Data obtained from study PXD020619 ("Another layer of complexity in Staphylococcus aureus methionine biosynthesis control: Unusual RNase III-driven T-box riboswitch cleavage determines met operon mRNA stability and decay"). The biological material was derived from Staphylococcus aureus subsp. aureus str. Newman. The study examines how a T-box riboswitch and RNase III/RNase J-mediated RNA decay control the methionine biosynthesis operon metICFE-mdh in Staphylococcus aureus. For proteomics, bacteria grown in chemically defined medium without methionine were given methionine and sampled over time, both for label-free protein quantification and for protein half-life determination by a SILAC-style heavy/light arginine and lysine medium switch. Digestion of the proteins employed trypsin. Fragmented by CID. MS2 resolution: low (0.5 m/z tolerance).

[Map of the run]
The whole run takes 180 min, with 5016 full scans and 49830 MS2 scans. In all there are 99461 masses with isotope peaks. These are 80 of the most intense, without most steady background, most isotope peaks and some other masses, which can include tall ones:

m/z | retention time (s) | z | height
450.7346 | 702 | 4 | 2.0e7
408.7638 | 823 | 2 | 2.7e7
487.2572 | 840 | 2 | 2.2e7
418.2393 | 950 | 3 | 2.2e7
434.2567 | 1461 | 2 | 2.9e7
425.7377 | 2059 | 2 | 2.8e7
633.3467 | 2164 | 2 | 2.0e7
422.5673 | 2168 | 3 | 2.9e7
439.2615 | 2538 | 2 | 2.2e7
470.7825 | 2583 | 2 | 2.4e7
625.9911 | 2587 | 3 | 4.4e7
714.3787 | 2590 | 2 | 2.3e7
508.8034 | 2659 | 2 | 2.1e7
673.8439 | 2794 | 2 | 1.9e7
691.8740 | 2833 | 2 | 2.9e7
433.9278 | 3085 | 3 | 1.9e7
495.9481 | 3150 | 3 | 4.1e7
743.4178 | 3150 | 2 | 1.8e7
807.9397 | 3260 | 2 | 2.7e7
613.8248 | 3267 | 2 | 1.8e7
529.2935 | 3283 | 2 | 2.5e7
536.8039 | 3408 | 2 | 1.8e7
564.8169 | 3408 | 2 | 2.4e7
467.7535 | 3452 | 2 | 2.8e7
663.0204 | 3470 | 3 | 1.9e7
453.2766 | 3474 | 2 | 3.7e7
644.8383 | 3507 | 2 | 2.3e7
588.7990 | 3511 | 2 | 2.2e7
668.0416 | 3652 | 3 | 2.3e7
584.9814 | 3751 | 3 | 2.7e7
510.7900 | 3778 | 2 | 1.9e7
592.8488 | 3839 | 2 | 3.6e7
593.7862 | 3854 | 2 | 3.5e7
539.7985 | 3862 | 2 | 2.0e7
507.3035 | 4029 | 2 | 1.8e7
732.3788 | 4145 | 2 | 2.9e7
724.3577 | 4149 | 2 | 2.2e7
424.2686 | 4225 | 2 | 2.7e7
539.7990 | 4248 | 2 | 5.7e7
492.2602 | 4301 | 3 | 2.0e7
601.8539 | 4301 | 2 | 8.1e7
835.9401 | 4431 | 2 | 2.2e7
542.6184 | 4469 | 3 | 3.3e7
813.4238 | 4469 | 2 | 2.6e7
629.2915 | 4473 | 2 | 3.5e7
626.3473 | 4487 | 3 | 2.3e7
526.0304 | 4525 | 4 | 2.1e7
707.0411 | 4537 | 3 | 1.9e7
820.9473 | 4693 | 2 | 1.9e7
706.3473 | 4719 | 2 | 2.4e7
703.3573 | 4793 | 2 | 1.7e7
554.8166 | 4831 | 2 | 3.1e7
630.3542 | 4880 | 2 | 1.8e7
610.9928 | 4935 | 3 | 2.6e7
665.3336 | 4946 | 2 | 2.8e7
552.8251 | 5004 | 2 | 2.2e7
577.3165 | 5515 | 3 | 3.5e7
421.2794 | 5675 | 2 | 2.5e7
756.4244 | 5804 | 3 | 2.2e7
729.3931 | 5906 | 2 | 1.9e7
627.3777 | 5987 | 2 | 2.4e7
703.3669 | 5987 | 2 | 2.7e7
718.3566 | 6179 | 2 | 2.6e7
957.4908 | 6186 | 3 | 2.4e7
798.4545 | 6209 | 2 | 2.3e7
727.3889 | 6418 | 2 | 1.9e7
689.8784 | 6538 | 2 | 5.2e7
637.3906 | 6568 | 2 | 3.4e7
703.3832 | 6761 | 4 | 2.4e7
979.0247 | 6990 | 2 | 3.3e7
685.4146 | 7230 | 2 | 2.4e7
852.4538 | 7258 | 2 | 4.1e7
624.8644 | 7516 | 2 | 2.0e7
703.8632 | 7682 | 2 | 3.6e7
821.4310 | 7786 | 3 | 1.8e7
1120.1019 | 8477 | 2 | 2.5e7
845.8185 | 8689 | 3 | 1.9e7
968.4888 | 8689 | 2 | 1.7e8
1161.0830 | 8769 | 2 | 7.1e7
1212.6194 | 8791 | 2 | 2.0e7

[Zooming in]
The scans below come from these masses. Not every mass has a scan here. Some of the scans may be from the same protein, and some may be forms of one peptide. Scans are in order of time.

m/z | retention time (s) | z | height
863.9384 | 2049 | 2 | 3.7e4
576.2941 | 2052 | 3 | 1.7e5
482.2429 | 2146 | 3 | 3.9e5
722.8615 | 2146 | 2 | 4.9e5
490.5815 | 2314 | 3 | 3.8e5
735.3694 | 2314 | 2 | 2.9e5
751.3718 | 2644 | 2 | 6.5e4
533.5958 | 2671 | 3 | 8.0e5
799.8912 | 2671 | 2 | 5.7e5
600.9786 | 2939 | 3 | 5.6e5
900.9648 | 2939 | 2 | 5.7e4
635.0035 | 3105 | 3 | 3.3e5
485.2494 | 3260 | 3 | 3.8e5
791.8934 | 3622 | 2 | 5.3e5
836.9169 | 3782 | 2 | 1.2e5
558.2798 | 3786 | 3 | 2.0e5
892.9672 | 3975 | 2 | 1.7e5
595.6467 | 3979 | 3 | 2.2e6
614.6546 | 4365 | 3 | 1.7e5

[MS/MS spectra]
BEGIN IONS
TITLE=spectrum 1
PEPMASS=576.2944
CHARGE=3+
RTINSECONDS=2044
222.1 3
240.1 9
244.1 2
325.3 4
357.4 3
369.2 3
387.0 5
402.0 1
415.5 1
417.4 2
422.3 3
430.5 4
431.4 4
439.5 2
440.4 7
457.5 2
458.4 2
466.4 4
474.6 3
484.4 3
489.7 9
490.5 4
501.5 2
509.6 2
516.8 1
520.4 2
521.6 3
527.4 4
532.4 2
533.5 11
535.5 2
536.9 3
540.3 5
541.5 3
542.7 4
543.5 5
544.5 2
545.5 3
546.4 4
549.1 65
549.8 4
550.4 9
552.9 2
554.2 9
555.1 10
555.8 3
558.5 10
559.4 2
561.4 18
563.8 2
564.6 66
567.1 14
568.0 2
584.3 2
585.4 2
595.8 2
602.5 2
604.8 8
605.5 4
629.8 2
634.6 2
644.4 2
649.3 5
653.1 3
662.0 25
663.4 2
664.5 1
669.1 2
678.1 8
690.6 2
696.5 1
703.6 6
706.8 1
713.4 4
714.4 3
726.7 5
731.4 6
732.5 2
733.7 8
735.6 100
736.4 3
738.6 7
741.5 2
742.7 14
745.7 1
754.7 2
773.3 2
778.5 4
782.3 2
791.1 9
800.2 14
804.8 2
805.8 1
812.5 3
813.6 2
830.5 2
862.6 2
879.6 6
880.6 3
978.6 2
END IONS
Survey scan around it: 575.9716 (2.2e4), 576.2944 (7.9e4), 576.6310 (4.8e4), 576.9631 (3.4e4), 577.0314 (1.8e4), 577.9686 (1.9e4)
Suggested sequence: EKFNTEVTENLM[Oxidation]KK
Certainty: 0.99
Other possibilities: n/a
Protein: Large ribosomal subunit protein uL5 (rplE, A6QJ80)
Marked peaks:
  422.3 y3 +M[Oxidation]KK
  649.3 y5 +NL
  778.5 y6 +E
  489.7 y8^2 +VT
  554.2 y9^2 +E
  604.8 y10^2 +T
  662.0 y11^2 +N
  735.6 y12^2 +F
  533.5 y13^3 +K
  791.1 b13^2
  240.1 b2-H2O

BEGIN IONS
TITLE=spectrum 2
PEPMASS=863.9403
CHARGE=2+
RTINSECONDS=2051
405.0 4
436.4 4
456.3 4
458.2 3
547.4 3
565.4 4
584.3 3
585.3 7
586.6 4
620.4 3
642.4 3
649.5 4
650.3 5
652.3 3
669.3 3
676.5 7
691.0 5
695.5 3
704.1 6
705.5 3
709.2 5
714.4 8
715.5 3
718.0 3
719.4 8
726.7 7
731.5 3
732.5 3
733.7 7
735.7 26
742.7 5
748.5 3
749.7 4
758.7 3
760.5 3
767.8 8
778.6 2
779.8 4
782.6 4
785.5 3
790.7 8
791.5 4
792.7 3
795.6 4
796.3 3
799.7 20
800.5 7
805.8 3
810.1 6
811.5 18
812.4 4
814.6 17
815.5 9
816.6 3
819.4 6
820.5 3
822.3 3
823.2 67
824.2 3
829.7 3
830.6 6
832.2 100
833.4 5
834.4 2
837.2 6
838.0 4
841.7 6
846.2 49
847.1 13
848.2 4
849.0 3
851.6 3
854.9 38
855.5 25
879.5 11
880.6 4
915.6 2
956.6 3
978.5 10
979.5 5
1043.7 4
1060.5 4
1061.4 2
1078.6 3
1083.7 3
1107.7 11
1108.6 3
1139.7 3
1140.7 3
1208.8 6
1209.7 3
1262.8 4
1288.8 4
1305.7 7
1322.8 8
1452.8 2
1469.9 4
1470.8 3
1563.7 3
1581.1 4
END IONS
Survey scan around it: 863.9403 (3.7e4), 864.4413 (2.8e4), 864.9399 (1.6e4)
Same neutral mass as scan 1, in a different charge state and at about the same time. Recurring here: scan 1's y5, y6 and y12^2.
Suggested sequence: EKFNTEVTENLM[Oxidation]KK
Certainty: 0.99
Other possibilities: n/a
Protein: Large ribosomal subunit protein uL5 (rplE, A6QJ80)
Marked peaks:
  649.5 y5
  778.6 y6 +E
  879.5 y7 +T
  978.5 y8 +V
  1107.7 y9 +E
  1322.8 y11 +NT
  1469.9 y12 +F
  735.7 y12^2
  799.7 y13^2 +K
  620.4 b5
  1078.6 b9
  760.5 y6-H2O
  731.5 b6-H2O
  1060.5 b9-H2O
  1563.7 b13-NH3
  854.9 p-H2O^2
  880.6 y7+i
  979.5 y8+i
  1108.6 y9+i
  1470.8 y12+i

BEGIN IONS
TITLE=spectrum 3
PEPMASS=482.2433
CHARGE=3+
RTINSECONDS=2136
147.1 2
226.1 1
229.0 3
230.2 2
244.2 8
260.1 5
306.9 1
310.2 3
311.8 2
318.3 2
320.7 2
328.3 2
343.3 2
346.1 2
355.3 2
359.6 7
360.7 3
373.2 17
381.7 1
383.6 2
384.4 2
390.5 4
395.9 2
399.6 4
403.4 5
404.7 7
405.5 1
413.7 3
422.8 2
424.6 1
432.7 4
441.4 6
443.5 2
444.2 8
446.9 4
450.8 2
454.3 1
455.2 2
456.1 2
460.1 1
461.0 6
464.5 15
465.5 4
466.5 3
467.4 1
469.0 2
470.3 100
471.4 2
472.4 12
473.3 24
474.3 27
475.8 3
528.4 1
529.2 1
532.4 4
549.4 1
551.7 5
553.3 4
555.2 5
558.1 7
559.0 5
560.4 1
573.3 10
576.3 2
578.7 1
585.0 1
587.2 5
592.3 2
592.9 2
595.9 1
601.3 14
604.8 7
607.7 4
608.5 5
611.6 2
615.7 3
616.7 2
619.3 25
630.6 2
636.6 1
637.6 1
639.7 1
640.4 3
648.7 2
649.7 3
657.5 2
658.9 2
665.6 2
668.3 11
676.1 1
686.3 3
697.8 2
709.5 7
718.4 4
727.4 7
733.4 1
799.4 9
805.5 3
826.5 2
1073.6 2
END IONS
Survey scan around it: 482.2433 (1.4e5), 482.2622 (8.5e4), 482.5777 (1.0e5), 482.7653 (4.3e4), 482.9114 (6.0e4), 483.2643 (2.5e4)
Suggested sequence: KFNYSSVM[Oxidation]EVPK
Certainty: 0.99
Other possibilities: n/a
Protein: Large ribosomal subunit protein uL5 (rplE, A6QJ80)
Marked peaks:
  147.1 y1 +K
  244.2 y2 +P
  472.4 y4 +EV
  619.3 y5 +M[Oxidation]
  718.4 y6 +V
  805.5 y7 +S
  403.4 y7^2
  446.9 y8^2 +S
  553.3 b4
  640.4 b5 +S
  727.4 b6 +S
  826.5 b7 +V
  373.2 b3-NH3
  601.3 b10^2 or y5-H2O

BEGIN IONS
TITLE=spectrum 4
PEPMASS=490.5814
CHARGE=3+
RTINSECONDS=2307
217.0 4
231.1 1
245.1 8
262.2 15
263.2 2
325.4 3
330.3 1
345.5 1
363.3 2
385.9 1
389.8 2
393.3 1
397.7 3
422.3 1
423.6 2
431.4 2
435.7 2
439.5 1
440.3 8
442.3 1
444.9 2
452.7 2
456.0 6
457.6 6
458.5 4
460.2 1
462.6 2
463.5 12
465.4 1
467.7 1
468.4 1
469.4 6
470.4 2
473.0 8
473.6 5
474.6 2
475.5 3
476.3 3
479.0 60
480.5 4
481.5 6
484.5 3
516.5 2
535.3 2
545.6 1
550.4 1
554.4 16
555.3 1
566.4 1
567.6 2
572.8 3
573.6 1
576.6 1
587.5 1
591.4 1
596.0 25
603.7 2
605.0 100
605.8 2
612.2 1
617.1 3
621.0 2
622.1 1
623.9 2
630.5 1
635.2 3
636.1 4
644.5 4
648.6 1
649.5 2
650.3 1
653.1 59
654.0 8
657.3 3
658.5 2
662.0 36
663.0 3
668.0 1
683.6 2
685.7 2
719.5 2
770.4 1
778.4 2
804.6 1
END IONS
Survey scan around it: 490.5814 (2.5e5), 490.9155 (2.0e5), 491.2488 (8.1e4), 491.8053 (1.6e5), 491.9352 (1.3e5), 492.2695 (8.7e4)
Compared with scan 1, the neutral mass is about 257.14 Da lighter. Shared peaks include scan 1's y5, y9^2, y10^2 and y11^2.
Suggested sequence: FNTEVTENLM[Oxidation]KK
Certainty: 0.99
Other possibilities: n/a
Protein: Large ribosomal subunit protein uL5 (rplE, A6QJ80)
Marked peaks:
  649.5 y5
  440.3 y7^2 +TE
  554.4 y9^2 +EV
  605.0 y10^2 +T
  662.0 y11^2 +N
  262.2 b2 +FN
  363.3 b3 +T
  596.0 y10-H2O^2
  245.1 b2-NH3
  650.3 y5+i

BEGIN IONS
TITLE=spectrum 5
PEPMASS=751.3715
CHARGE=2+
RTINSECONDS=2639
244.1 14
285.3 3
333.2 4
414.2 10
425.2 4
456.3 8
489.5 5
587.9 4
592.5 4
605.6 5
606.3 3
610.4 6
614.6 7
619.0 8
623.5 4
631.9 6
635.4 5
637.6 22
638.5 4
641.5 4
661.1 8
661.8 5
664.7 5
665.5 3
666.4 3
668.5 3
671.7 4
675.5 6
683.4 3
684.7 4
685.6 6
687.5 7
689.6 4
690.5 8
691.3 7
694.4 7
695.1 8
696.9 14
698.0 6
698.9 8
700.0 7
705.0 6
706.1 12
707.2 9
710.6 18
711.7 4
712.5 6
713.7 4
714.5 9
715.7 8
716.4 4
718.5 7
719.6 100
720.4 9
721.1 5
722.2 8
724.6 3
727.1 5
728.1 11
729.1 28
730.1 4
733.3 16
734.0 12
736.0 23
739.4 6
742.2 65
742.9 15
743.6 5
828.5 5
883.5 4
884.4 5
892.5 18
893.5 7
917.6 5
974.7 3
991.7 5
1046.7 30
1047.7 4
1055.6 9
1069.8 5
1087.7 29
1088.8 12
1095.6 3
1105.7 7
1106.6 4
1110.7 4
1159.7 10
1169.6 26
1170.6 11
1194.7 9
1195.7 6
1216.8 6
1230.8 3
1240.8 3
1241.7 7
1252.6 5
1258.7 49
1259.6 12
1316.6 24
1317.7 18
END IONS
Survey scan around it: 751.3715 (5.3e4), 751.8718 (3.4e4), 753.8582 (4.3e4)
Suggested sequence: [Carbamidomethyl]-KFNYSSVM[Oxidation]EVPK
Certainty: 0.35
Other possibilities: K[Carbamidomethyl]FNYSSVM[Oxidation]EVPK - 0.35; anything else - 0.30
Protein: Large ribosomal subunit protein uL5 (rplE, A6QJ80), if the peptide is right
Marked peaks (best match):
  244.1 y2 +PK
  718.5 y6
  892.5 y8 +SS
  1055.6 y9 +Y
  1169.6 y10 +N
  1316.6 y11 +F
  333.2 b2 +[Carbamidomethyl]-KF
  610.4 b4 +NY
  883.5 b7 +SSV
  1159.7 b9 +M[Oxidation]E
  1258.7 b10 +V
  1241.7 b10-NH3
  742.2 p-H2O^2
  893.5 y8+i
  1170.6 y10+i
  1259.6 b10+i
  1317.7 y11+i

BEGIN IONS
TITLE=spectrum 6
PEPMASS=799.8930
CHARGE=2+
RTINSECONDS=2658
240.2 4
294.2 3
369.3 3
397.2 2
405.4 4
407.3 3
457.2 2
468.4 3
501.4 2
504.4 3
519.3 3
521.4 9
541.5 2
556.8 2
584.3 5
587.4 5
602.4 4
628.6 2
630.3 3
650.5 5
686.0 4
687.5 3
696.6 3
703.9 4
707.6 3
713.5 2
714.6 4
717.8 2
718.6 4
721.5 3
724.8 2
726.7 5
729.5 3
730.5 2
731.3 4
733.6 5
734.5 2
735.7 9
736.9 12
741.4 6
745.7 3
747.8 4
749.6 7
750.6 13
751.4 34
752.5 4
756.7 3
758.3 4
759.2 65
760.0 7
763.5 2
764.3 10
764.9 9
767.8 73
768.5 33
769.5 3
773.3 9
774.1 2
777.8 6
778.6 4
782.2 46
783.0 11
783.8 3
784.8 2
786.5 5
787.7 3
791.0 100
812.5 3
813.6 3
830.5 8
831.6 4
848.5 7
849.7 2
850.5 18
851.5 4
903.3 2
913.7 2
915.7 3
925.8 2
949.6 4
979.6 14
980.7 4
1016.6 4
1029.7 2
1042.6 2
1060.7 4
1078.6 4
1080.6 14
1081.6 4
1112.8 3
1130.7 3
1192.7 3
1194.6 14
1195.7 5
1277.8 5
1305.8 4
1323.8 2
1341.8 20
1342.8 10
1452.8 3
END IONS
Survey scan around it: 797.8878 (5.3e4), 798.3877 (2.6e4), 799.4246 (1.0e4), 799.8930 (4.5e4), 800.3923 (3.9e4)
Against scan 1, the neutral mass is about 128.09 Da lighter. Shifted by that mass: that scan's y3 to 294.2 (y2 here), y5 to 521.4 (y4 here), y6 to 650.5 (y5 here).
Suggested sequence: EKFNTEVTENLM[Oxidation]K
Certainty: 0.99
Other possibilities: n/a
Protein: Large ribosomal subunit protein uL5 (rplE, A6QJ80)
Marked peaks:
  294.2 y2 +M[Oxidation]K
  407.3 y3 +L
  521.4 y4 +N
  650.5 y5 +E
  751.4 y6 +T
  850.5 y7 +V
  979.6 y8 +E
  1080.6 y9 +T
  1194.6 y10 +N
  1341.8 y11 +F
  735.7 y12^2 +K
  405.4 b3 +EKF
  519.3 b4 +N
  848.5 b7 +TEV
  949.6 b8 +T
  1078.6 b9 +E
  1192.7 b10 +N
  1305.8 b11 +L
  504.4 y4-NH3
  1323.8 y11-H2O
  240.2 b2-H2O
  501.4 b4-H2O
  602.4 b5-H2O
  731.3 b6-H2O
  830.5 b7-H2O
  1060.7 b9-H2O
  791.0 p-H2O^2
  752.5 y6+i
  831.6 b7-H2O+i
  849.7 b7+i
  851.5 y7+i
  980.7 y8+i
  1081.6 y9+i
  1195.7 y10+i
  1342.8 y11+i

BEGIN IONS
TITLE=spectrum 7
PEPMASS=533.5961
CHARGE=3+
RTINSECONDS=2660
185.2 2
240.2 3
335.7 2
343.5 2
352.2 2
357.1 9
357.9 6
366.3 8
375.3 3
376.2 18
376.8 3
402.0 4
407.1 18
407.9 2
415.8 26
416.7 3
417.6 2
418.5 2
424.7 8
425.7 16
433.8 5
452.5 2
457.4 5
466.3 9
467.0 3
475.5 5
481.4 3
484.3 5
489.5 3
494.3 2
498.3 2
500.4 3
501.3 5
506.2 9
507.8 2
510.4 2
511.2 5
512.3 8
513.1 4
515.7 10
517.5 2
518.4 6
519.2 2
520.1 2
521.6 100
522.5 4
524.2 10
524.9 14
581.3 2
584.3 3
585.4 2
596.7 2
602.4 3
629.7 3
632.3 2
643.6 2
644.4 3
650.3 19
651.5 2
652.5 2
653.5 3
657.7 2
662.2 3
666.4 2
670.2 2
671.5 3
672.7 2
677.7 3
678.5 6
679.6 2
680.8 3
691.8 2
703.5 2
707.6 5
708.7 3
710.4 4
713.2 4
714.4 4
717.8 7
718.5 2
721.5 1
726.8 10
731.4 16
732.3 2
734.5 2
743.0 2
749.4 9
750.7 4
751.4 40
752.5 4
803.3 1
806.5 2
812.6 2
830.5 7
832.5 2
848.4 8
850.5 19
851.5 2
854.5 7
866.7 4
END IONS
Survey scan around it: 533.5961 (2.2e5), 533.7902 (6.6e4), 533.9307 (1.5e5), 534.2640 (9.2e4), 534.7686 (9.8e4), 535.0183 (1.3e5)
Same neutral mass as scan 6, in a different charge state and at about the same time. Shared peaks include that scan's b7, y5, y6 and y7.
Suggested sequence: EKFNTEVTENLM[Oxidation]K
Certainty: 0.99
Other possibilities: n/a
Protein: Large ribosomal subunit protein uL5 (rplE, A6QJ80)
Marked peaks:
  650.3 y5
  751.4 y6 +T
  376.2 y6^2
  850.5 y7 +V
  425.7 y7^2
  749.4 b6
  848.4 b7 +V
  424.7 b7^2
  240.2 b2-H2O
  501.3 b4-H2O
  602.4 b5-H2O
  731.4 b6-H2O
  366.3 b6-H2O^2
  415.8 b7-H2O^2
  466.3 b8-H2O^2
  651.5 y5+i
  732.3 b6-H2O+i
  752.5 y6+i
  851.5 y7+i

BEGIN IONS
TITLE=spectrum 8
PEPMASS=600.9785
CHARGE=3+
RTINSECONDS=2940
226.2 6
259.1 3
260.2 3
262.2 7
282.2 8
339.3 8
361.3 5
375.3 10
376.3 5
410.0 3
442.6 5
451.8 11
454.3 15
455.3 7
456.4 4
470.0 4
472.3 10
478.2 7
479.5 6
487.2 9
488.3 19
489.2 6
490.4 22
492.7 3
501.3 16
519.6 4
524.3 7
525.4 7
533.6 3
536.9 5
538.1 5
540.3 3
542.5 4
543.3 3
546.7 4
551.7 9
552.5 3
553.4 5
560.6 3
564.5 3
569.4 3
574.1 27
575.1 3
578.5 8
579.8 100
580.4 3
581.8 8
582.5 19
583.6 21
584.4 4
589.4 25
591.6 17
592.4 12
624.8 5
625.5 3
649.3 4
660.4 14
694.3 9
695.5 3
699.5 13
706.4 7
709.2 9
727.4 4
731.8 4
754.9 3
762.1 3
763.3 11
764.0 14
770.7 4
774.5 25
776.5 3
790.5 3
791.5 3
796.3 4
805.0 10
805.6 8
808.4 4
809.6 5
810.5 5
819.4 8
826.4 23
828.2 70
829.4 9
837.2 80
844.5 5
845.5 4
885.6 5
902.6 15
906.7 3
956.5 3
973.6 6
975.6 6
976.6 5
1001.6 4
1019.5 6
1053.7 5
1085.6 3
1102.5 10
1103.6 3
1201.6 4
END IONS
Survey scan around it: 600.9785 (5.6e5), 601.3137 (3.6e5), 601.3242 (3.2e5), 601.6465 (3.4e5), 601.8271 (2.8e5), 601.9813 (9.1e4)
Relative to scan 3, this peptide measures about 356.21 Da heavier. The peaks in common include scan 3's b4, b6 and b7. Shifted by that mass, divided by the ion's charge: that scan's y5 to 975.6 (y8 here), y7^2 to 581.8 (y10^2 here), y8^2 to 624.8 (y11^2 here).
Suggested sequence: KFNYSSVM[Oxidation]EVPKIDK
Certainty: 0.99
Other possibilities: n/a
Protein: Large ribosomal subunit protein uL5 (rplE, A6QJ80)
Marked peaks:
  262.2 y2 +DK
  375.3 y3 +I
  699.5 y6 +VPK
  975.6 y8 +M[Oxidation]E
  488.3 y8^2
  581.8 y10^2 +SV
  624.8 y11^2 +S
  706.4 y12^2 +Y
  763.3 y13^2 +N
  837.2 y14^2 +F
  553.4 b4
  727.4 b6 +SS
  826.4 b7 +V
  973.6 b8 +M[Oxidation]
  487.2 b8^2
  1102.5 b9 +E
  551.7 b9^2
  1201.6 b10 +V
  828.2 b14^2
  582.5 y5-H2O
  259.1 b2-NH3
  976.6 y8+i
  1103.6 b9+i

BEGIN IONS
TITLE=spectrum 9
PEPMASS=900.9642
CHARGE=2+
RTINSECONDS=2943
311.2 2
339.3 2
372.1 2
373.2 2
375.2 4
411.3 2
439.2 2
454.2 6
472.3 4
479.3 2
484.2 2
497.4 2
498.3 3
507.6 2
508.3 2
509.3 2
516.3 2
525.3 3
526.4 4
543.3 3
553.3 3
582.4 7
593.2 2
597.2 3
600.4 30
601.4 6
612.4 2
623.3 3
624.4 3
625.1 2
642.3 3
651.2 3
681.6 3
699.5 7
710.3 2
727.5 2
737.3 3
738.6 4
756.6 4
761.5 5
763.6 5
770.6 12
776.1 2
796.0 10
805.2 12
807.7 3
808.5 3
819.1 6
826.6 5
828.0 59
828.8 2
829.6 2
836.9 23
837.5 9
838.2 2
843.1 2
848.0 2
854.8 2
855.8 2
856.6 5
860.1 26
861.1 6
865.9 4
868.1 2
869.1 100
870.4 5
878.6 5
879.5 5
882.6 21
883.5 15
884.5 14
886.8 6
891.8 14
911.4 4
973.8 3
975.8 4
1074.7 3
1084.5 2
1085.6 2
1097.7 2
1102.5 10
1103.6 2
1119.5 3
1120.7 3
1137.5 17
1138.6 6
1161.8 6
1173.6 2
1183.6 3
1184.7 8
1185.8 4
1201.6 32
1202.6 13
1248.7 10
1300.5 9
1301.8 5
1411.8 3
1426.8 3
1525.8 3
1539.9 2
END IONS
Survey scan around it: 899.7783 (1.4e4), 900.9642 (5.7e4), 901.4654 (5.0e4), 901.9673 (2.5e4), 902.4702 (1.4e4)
Same neutral mass as scan 8, in a different charge state and at about the same time. The peaks in common include scan 8's b4, b6, b9, b10, y3, y6 and y14^2.
Suggested sequence: KFNYSSVM[Oxidation]EVPKIDK
Certainty: 0.99
Other possibilities: n/a
Protein: Large ribosomal subunit protein uL5 (rplE, A6QJ80)
Marked peaks:
  375.2 y3 +IDK
  600.4 y5 +PK
  699.5 y6 +V
  1074.7 y9 +VM[Oxidation]E
  1161.8 y10 +S
  1248.7 y11 +S
  1411.8 y12 +Y
  1525.8 y13 +N
  836.9 y14^2 +F
  553.3 b4
  727.5 b6 +SS
  1102.5 b9 +VM[Oxidation]E
  1201.6 b10 +V
  1426.8 b12 +PK
  1539.9 b13 +I
  770.6 b13^2
  582.4 y5-H2O
  373.2 b3-NH3
  623.3 b5-NH3
  710.3 b6-NH3
  808.5 b7-H2O
  1084.5 b9-H2O
  1183.6 b10-H2O
  525.3 a4
  612.4 a5
  828.0 b14^2 or y14-H2O^2
  891.8 p-H2O^2
  601.4 y5+i
  1103.6 b9+i
  1202.6 b10+i

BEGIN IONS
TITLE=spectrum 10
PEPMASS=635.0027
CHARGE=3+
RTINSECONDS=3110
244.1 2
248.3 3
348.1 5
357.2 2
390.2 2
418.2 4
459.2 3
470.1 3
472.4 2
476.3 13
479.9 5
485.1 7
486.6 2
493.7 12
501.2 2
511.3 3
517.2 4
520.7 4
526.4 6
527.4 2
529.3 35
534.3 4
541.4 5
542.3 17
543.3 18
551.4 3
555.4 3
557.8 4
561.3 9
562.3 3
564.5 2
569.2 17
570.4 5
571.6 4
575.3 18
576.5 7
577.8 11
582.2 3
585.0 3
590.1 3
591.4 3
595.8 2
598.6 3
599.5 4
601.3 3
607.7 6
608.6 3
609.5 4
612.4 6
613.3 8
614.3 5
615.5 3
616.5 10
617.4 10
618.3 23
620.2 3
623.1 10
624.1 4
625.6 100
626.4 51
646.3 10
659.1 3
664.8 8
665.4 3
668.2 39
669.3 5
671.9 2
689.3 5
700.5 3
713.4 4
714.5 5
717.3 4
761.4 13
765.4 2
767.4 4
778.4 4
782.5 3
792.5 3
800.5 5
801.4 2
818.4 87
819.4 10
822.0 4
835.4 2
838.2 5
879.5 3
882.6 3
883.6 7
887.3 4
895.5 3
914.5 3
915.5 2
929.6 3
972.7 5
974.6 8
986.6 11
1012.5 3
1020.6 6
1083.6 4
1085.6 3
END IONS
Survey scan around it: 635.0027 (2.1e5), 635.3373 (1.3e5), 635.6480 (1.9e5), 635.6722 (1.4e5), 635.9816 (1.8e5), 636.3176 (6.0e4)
Suggested sequence: IDKIVVNM[Oxidation]GVGDAVQNSK
Certainty: 0.99
Other possibilities: n/a
Protein: Large ribosomal subunit protein uL5 (rplE, A6QJ80)
Marked peaks:
  348.1 y3 +NSK
  476.3 y4 +Q
  575.3 y5 +V
  646.3 y6 +A
  761.4 y7 +D
  818.4 y8 +G
  561.3 y11^2 +M[Oxidation]GV
  618.3 y12^2 +N
  668.2 y13^2 +V
  357.2 b3 +IDK
  569.2 b5 +IV
  782.5 b7 +VN
  929.6 b8 +M[Oxidation]
  986.6 b9 +G
  493.7 b9^2
  1085.6 b10 +V
  543.3 b10^2
  664.8 b13^2 +GDA
  551.4 b5-H2O
  570.4 b5+i
  819.4 y8+i

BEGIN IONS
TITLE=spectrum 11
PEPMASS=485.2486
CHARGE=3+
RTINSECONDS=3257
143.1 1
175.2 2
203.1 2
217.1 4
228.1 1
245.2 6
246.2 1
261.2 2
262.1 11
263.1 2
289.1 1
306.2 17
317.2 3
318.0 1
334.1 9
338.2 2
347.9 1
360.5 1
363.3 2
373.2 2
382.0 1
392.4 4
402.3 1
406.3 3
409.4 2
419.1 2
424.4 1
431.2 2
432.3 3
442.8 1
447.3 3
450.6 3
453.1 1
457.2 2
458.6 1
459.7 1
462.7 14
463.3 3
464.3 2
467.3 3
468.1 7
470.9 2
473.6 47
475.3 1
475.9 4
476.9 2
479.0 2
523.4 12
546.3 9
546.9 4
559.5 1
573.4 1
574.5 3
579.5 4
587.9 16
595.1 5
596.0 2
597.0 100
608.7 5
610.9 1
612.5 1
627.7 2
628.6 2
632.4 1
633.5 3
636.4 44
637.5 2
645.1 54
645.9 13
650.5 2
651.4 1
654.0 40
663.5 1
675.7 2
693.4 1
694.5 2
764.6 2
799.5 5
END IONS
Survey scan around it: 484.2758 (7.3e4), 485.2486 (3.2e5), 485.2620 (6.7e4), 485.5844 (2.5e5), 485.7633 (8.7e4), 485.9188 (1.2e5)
Relative to scan 4, the neutral mass is about 16.00 Da lighter. The peaks in common include that scan's b2. Shifted by that mass, divided by the ion's charge: scan 4's y5 to 633.5, y7^2 to 432.3, y9^2 to 546.3, y10^2 to 597.0, y11^2 to 654.0.
Suggested sequence: FNTEVTENLMKK
Certainty: 0.99
Other possibilities: n/a
Protein: Large ribosomal subunit protein uL5 (rplE, A6QJ80)
Marked peaks:
  406.3 y3 +MKK
  633.5 y5 +NL
  317.2 y5^2
  432.3 y7^2 +TE
  546.3 y9^2 +EV
  597.0 y10^2 +T
  654.0 y11^2 +N
  262.1 b2 +FN
  587.9 y10-H2O^2
  245.2 b2-NH3

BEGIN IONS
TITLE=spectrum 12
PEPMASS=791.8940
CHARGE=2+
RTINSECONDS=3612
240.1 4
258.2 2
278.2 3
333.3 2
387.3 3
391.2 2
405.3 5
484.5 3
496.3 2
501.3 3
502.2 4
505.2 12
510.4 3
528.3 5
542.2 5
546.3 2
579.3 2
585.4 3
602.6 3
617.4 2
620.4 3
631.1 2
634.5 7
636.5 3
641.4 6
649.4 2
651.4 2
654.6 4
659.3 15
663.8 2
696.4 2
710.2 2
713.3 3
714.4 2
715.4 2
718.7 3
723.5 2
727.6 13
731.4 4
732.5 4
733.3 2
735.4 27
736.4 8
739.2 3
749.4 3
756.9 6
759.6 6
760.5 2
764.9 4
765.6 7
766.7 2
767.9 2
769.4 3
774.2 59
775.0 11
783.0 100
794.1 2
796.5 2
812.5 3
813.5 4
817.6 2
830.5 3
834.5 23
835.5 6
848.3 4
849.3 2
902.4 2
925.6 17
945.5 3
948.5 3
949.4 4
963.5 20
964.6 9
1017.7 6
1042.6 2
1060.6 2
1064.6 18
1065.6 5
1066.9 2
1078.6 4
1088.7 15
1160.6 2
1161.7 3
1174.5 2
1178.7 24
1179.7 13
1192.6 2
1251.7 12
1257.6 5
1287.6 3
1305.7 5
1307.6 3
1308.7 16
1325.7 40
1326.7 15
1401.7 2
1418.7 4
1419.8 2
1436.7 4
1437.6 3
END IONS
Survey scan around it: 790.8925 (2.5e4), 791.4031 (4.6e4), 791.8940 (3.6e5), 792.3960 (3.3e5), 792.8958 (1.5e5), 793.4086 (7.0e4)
Against scan 7, the neutral mass is about 15.99 Da lighter. The peaks in common include scan 7's b6. Shifted by that mass: that scan's y5 to 634.5, y6 to 735.4, y7 to 834.5.
Suggested sequence: EKFNTEVTENLMK
Certainty: 0.99
Other possibilities: n/a
Protein: Large ribosomal subunit protein uL5 (rplE, A6QJ80)
Marked peaks:
  278.2 y2 +MK
  391.2 y3 +L
  505.2 y4 +N
  634.5 y5 +E
  735.4 y6 +T
  834.5 y7 +V
  963.5 y8 +E
  1064.6 y9 +T
  1178.7 y10 +N
  1325.7 y11 +F
  727.6 y12^2 +K
  258.2 b2 +EK
  405.3 b3 +F
  620.4 b5 +NT
  749.4 b6 +E
  949.4 b8 +VT
  1078.6 b9 +E
  1192.6 b10 +N
  1305.7 b11 +L
  617.4 y5-NH3
  945.5 y8-H2O
  1160.6 y10-H2O
  1161.7 y10-NH3
  1307.6 y11-H2O
  1308.7 y11-NH3
  240.1 b2-H2O
  387.3 b3-H2O
  501.3 b4-H2O
  502.2 b4-NH3
  731.4 b6-H2O
  830.5 b7-H2O
  1060.6 b9-H2O
  1174.5 b10-H2O
  1287.6 b11-H2O
  1418.7 b12-H2O
  783.0 p-H2O^2
  736.4 y6+i
  835.5 y7+i
  964.6 y8+i
  1065.6 y9+i
  1179.7 y10+i
  1326.7 y11+i

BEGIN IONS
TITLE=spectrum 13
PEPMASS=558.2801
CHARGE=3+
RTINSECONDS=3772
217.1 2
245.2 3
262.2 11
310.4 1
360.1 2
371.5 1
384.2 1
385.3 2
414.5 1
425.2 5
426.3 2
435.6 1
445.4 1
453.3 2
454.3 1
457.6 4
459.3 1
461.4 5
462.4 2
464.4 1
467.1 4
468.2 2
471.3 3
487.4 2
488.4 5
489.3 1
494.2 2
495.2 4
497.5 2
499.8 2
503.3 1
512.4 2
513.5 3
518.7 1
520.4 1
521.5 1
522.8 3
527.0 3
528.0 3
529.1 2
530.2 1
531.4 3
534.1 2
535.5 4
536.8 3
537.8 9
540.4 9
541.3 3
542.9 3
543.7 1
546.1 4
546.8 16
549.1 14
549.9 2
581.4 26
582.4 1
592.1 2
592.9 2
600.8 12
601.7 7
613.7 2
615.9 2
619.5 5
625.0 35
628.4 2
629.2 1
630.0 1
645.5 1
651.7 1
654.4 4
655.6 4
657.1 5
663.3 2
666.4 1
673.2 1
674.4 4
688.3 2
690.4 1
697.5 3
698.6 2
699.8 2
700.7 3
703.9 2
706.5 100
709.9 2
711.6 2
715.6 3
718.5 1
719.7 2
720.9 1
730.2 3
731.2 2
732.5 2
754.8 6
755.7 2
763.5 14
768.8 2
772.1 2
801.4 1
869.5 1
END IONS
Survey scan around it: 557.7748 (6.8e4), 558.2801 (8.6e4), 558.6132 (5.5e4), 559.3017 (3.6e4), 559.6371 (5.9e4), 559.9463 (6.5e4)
Relative to scan 8, this peptide measures about 128.10 Da lighter. Shared peaks include that scan's y11^2 and y13^2. Moved by the same mass: scan 8's b4 to 425.2 (b3 here).
Suggested sequence: FNYSSVM[Oxidation]EVPKIDK
Certainty: 0.99
Other possibilities: n/a
Protein: Large ribosomal subunit protein uL5 (rplE, A6QJ80)
Marked peaks:
  625.0 y11^2
  763.5 y13^2 +NY
  425.2 b3 +FNY
  512.4 b4 +S
  262.2 y2 or b2
  581.4 y10^2 or b5-H2O
  706.5 y12^2 or b12^2

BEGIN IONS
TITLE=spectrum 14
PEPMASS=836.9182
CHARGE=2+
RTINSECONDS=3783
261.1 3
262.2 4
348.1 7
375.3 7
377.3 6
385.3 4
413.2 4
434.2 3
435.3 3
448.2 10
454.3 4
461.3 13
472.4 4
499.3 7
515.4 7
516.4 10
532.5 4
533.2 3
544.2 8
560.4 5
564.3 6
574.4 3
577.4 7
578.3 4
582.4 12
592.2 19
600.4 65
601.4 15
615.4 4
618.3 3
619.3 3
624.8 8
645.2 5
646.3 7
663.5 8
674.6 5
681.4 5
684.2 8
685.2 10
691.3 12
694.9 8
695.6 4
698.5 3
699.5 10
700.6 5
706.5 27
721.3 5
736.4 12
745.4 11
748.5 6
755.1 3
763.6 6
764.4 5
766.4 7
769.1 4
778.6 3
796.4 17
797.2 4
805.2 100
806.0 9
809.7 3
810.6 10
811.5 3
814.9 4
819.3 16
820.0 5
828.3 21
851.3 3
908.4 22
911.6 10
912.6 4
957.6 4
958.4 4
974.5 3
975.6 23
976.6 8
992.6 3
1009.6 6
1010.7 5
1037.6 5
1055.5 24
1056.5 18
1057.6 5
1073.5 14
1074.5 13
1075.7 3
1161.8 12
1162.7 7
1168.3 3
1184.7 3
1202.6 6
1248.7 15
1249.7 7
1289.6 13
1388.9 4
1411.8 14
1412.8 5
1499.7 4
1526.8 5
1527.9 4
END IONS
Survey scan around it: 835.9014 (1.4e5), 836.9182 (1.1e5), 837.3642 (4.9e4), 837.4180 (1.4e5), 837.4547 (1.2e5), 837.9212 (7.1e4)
Relative to scan 8, this peptide measures about 128.09 Da lighter. Shared peaks include that scan's y3, y6 and y8. Shifted by that mass: scan 8's b7 to 698.5 (b6 here), b9 to 974.5 (b8 here), b10 to 1073.5 (b9 here).
Suggested sequence: FNYSSVM[Oxidation]EVPKIDK
Certainty: 0.99
Other possibilities: n/a
Protein: Large ribosomal subunit protein uL5 (rplE, A6QJ80)
Marked peaks:
  375.3 y3 +IDK
  600.4 y5 +PK
  699.5 y6 +V
  975.6 y8 +M[Oxidation]E
  1161.8 y10 +SV
  1248.7 y11 +S
  698.5 b6
  974.5 b8 +M[Oxidation]E
  1073.5 b9 +V
  1526.8 b13
  810.6 y7-H2O
  681.4 b6-NH3
  1055.5 b9-H2O
  582.4 b5-NH3 or y5-H2O
  706.5 y12^2 or b12^2
  1411.8 y12 or b12
  601.4 y5+i
  700.6 y6+i
  976.6 y8+i
  1056.5 b9-H2O+i
  1162.7 y10+i
  1249.7 y11+i
  1527.9 b13+i

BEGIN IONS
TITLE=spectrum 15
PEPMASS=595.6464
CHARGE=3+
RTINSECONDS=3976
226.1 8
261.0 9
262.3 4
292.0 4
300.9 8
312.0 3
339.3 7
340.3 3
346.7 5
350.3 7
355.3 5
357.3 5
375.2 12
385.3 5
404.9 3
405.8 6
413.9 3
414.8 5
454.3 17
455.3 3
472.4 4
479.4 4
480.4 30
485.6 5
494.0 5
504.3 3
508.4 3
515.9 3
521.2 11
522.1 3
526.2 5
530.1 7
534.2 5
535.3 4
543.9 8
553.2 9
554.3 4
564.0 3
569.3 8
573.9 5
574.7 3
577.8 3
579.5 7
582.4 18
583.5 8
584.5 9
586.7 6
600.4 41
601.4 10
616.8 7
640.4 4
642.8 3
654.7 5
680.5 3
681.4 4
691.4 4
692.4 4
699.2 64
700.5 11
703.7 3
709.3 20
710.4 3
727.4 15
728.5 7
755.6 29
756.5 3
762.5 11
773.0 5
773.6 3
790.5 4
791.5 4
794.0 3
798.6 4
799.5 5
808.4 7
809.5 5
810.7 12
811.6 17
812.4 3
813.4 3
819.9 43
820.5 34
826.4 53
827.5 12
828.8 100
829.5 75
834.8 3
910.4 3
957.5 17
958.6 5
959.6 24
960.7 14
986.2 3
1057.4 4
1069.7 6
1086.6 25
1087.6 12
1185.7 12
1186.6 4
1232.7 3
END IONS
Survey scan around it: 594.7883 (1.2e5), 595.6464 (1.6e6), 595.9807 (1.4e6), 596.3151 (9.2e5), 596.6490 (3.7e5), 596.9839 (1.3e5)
Compared with scan 8, this peptide measures about 16.00 Da lighter. The peaks in common include that scan's b6, b7, y2 and y3. Shifted by that mass, divided by the ion's charge: scan 8's b8 to 957.5, b9 to 1086.6, b9^2 to 543.9, b10 to 1185.7, b14^2 to 819.9.
Suggested sequence: KFNYSSVMEVPKIDK
Certainty: 0.99
Other possibilities: n/a
Protein: Large ribosomal subunit protein uL5 (rplE, A6QJ80)
Marked peaks:
  262.3 y2 +DK
  375.2 y3 +I
  600.4 y5 +PK
  300.9 y5^2
  414.8 y7^2 +EV
  959.6 y8 +M
  480.4 y8^2
  1232.7 y11 +SSV
  755.6 y13^2 +NY
  828.8 y14^2 +F
  640.4 b5
  727.4 b6 +S
  826.4 b7 +V
  957.5 b8 +M
  1086.6 b9 +E
  543.9 b9^2
  1185.7 b10 +V
  762.5 b13^2 +PKI
  819.9 b14^2 +D
  357.3 y3-H2O
  582.4 y5-H2O
  709.3 b6-H2O
  808.4 b7-H2O
  584.5 b10-H2O^2
  553.2 b4 or y14^3
  583.5 y5-H2O+i
  601.4 y5+i
  728.5 b6+i
  827.5 b7+i
  958.6 b8+i
  960.7 y8+i
  1087.6 b9+i
  1186.6 b10+i

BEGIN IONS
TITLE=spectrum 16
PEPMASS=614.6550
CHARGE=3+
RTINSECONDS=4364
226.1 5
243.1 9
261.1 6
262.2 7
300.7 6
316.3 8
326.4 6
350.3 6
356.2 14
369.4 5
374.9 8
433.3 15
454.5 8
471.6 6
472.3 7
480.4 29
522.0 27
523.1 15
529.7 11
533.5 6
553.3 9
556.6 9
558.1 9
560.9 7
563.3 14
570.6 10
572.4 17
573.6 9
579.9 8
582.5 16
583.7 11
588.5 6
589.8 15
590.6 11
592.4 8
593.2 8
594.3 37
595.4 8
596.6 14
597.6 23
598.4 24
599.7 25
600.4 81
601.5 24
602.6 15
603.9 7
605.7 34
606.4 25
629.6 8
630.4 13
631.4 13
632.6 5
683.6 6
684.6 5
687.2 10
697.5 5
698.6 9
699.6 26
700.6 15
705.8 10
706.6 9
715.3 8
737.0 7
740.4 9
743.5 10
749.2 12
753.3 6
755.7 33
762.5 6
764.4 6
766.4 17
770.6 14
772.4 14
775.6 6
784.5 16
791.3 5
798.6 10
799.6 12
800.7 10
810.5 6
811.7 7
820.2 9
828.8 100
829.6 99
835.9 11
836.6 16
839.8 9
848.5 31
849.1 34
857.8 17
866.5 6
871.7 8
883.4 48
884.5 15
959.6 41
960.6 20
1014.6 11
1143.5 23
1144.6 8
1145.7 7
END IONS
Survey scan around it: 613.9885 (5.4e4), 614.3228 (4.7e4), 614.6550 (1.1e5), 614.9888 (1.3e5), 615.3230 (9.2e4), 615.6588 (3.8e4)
Suggested sequence: [Carbamidomethyl]-KFNYSSVMEVPKIDK
Certainty: 0.50
Other possibilities: K[Carbamidomethyl]FNYSSVMEVPKIDK - 0.10; anything else - 0.40
Protein: Large ribosomal subunit protein uL5 (rplE, A6QJ80), if the peptide is right
Marked peaks (best match):
  262.2 y2 +DK
  600.4 y5 +PKI
  699.6 y6 +V
  350.3 y6^2
  959.6 y8 +ME
  480.4 y8^2
  698.6 y12^2
  755.7 y13^2 +N
  697.5 b5
  784.5 b6 +S
  883.4 b7 +V
  1014.6 b8 +M
  1143.5 b9 +E
  572.4 b9^2
  848.5 b14^2
  810.5 y7-H2O
  316.3 b2-NH3
  592.4 b4-H2O
  766.4 b6-H2O
  866.5 b7-NH3
  563.3 b9-H2O^2
  828.8 y14^2 or y7
  601.5 y5+i
  700.6 y6+i
  884.5 b7+i
  960.6 y8+i
  1144.6 b9+i

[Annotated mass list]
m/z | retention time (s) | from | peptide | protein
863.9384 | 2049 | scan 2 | EKFNTEVTENLM[Oxidation]KK | rplE
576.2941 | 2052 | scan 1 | EKFNTEVTENLM[Oxidation]KK | rplE
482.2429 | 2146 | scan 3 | KFNYSSVM[Oxidation]EVPK | rplE
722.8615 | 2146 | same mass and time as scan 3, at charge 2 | KFNYSSVM[Oxidation]EVPK | rplE
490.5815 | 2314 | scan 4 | FNTEVTENLM[Oxidation]KK | rplE
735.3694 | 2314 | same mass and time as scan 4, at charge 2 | FNTEVTENLM[Oxidation]KK | rplE
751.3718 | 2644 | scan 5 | [Carbamidomethyl]-KFNYSSVM[Oxidation]EVPK (only a guess) | rplE, if the peptide is right
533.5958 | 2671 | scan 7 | EKFNTEVTENLM[Oxidation]K | rplE
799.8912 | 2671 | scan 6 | EKFNTEVTENLM[Oxidation]K | rplE
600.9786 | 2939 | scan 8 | KFNYSSVM[Oxidation]EVPKIDK | rplE
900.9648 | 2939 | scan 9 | KFNYSSVM[Oxidation]EVPKIDK | rplE
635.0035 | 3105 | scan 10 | IDKIVVNM[Oxidation]GVGDAVQNSK | rplE
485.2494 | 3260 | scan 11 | FNTEVTENLMKK | rplE
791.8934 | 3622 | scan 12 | EKFNTEVTENLMK | rplE
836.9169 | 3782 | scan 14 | FNYSSVM[Oxidation]EVPKIDK | rplE
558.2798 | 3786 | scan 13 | FNYSSVM[Oxidation]EVPKIDK | rplE
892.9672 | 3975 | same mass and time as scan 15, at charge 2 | KFNYSSVMEVPKIDK | rplE
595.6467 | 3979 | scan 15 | KFNYSSVMEVPKIDK | rplE
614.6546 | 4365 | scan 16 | [Carbamidomethyl]-KFNYSSVMEVPKIDK (only a guess) | rplE, if the peptide is right

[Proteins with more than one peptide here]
- Scans 1, 2, 3, 4, 6, 7, 8, 9, 10, 11, 12, 13, 14 and 15: 7 peptides of Large ribosomal subunit protein uL5 (rplE, A6QJ80). These scans cover residues 6-48 of its 179 residues. Scans 5 and 16 may belong here too.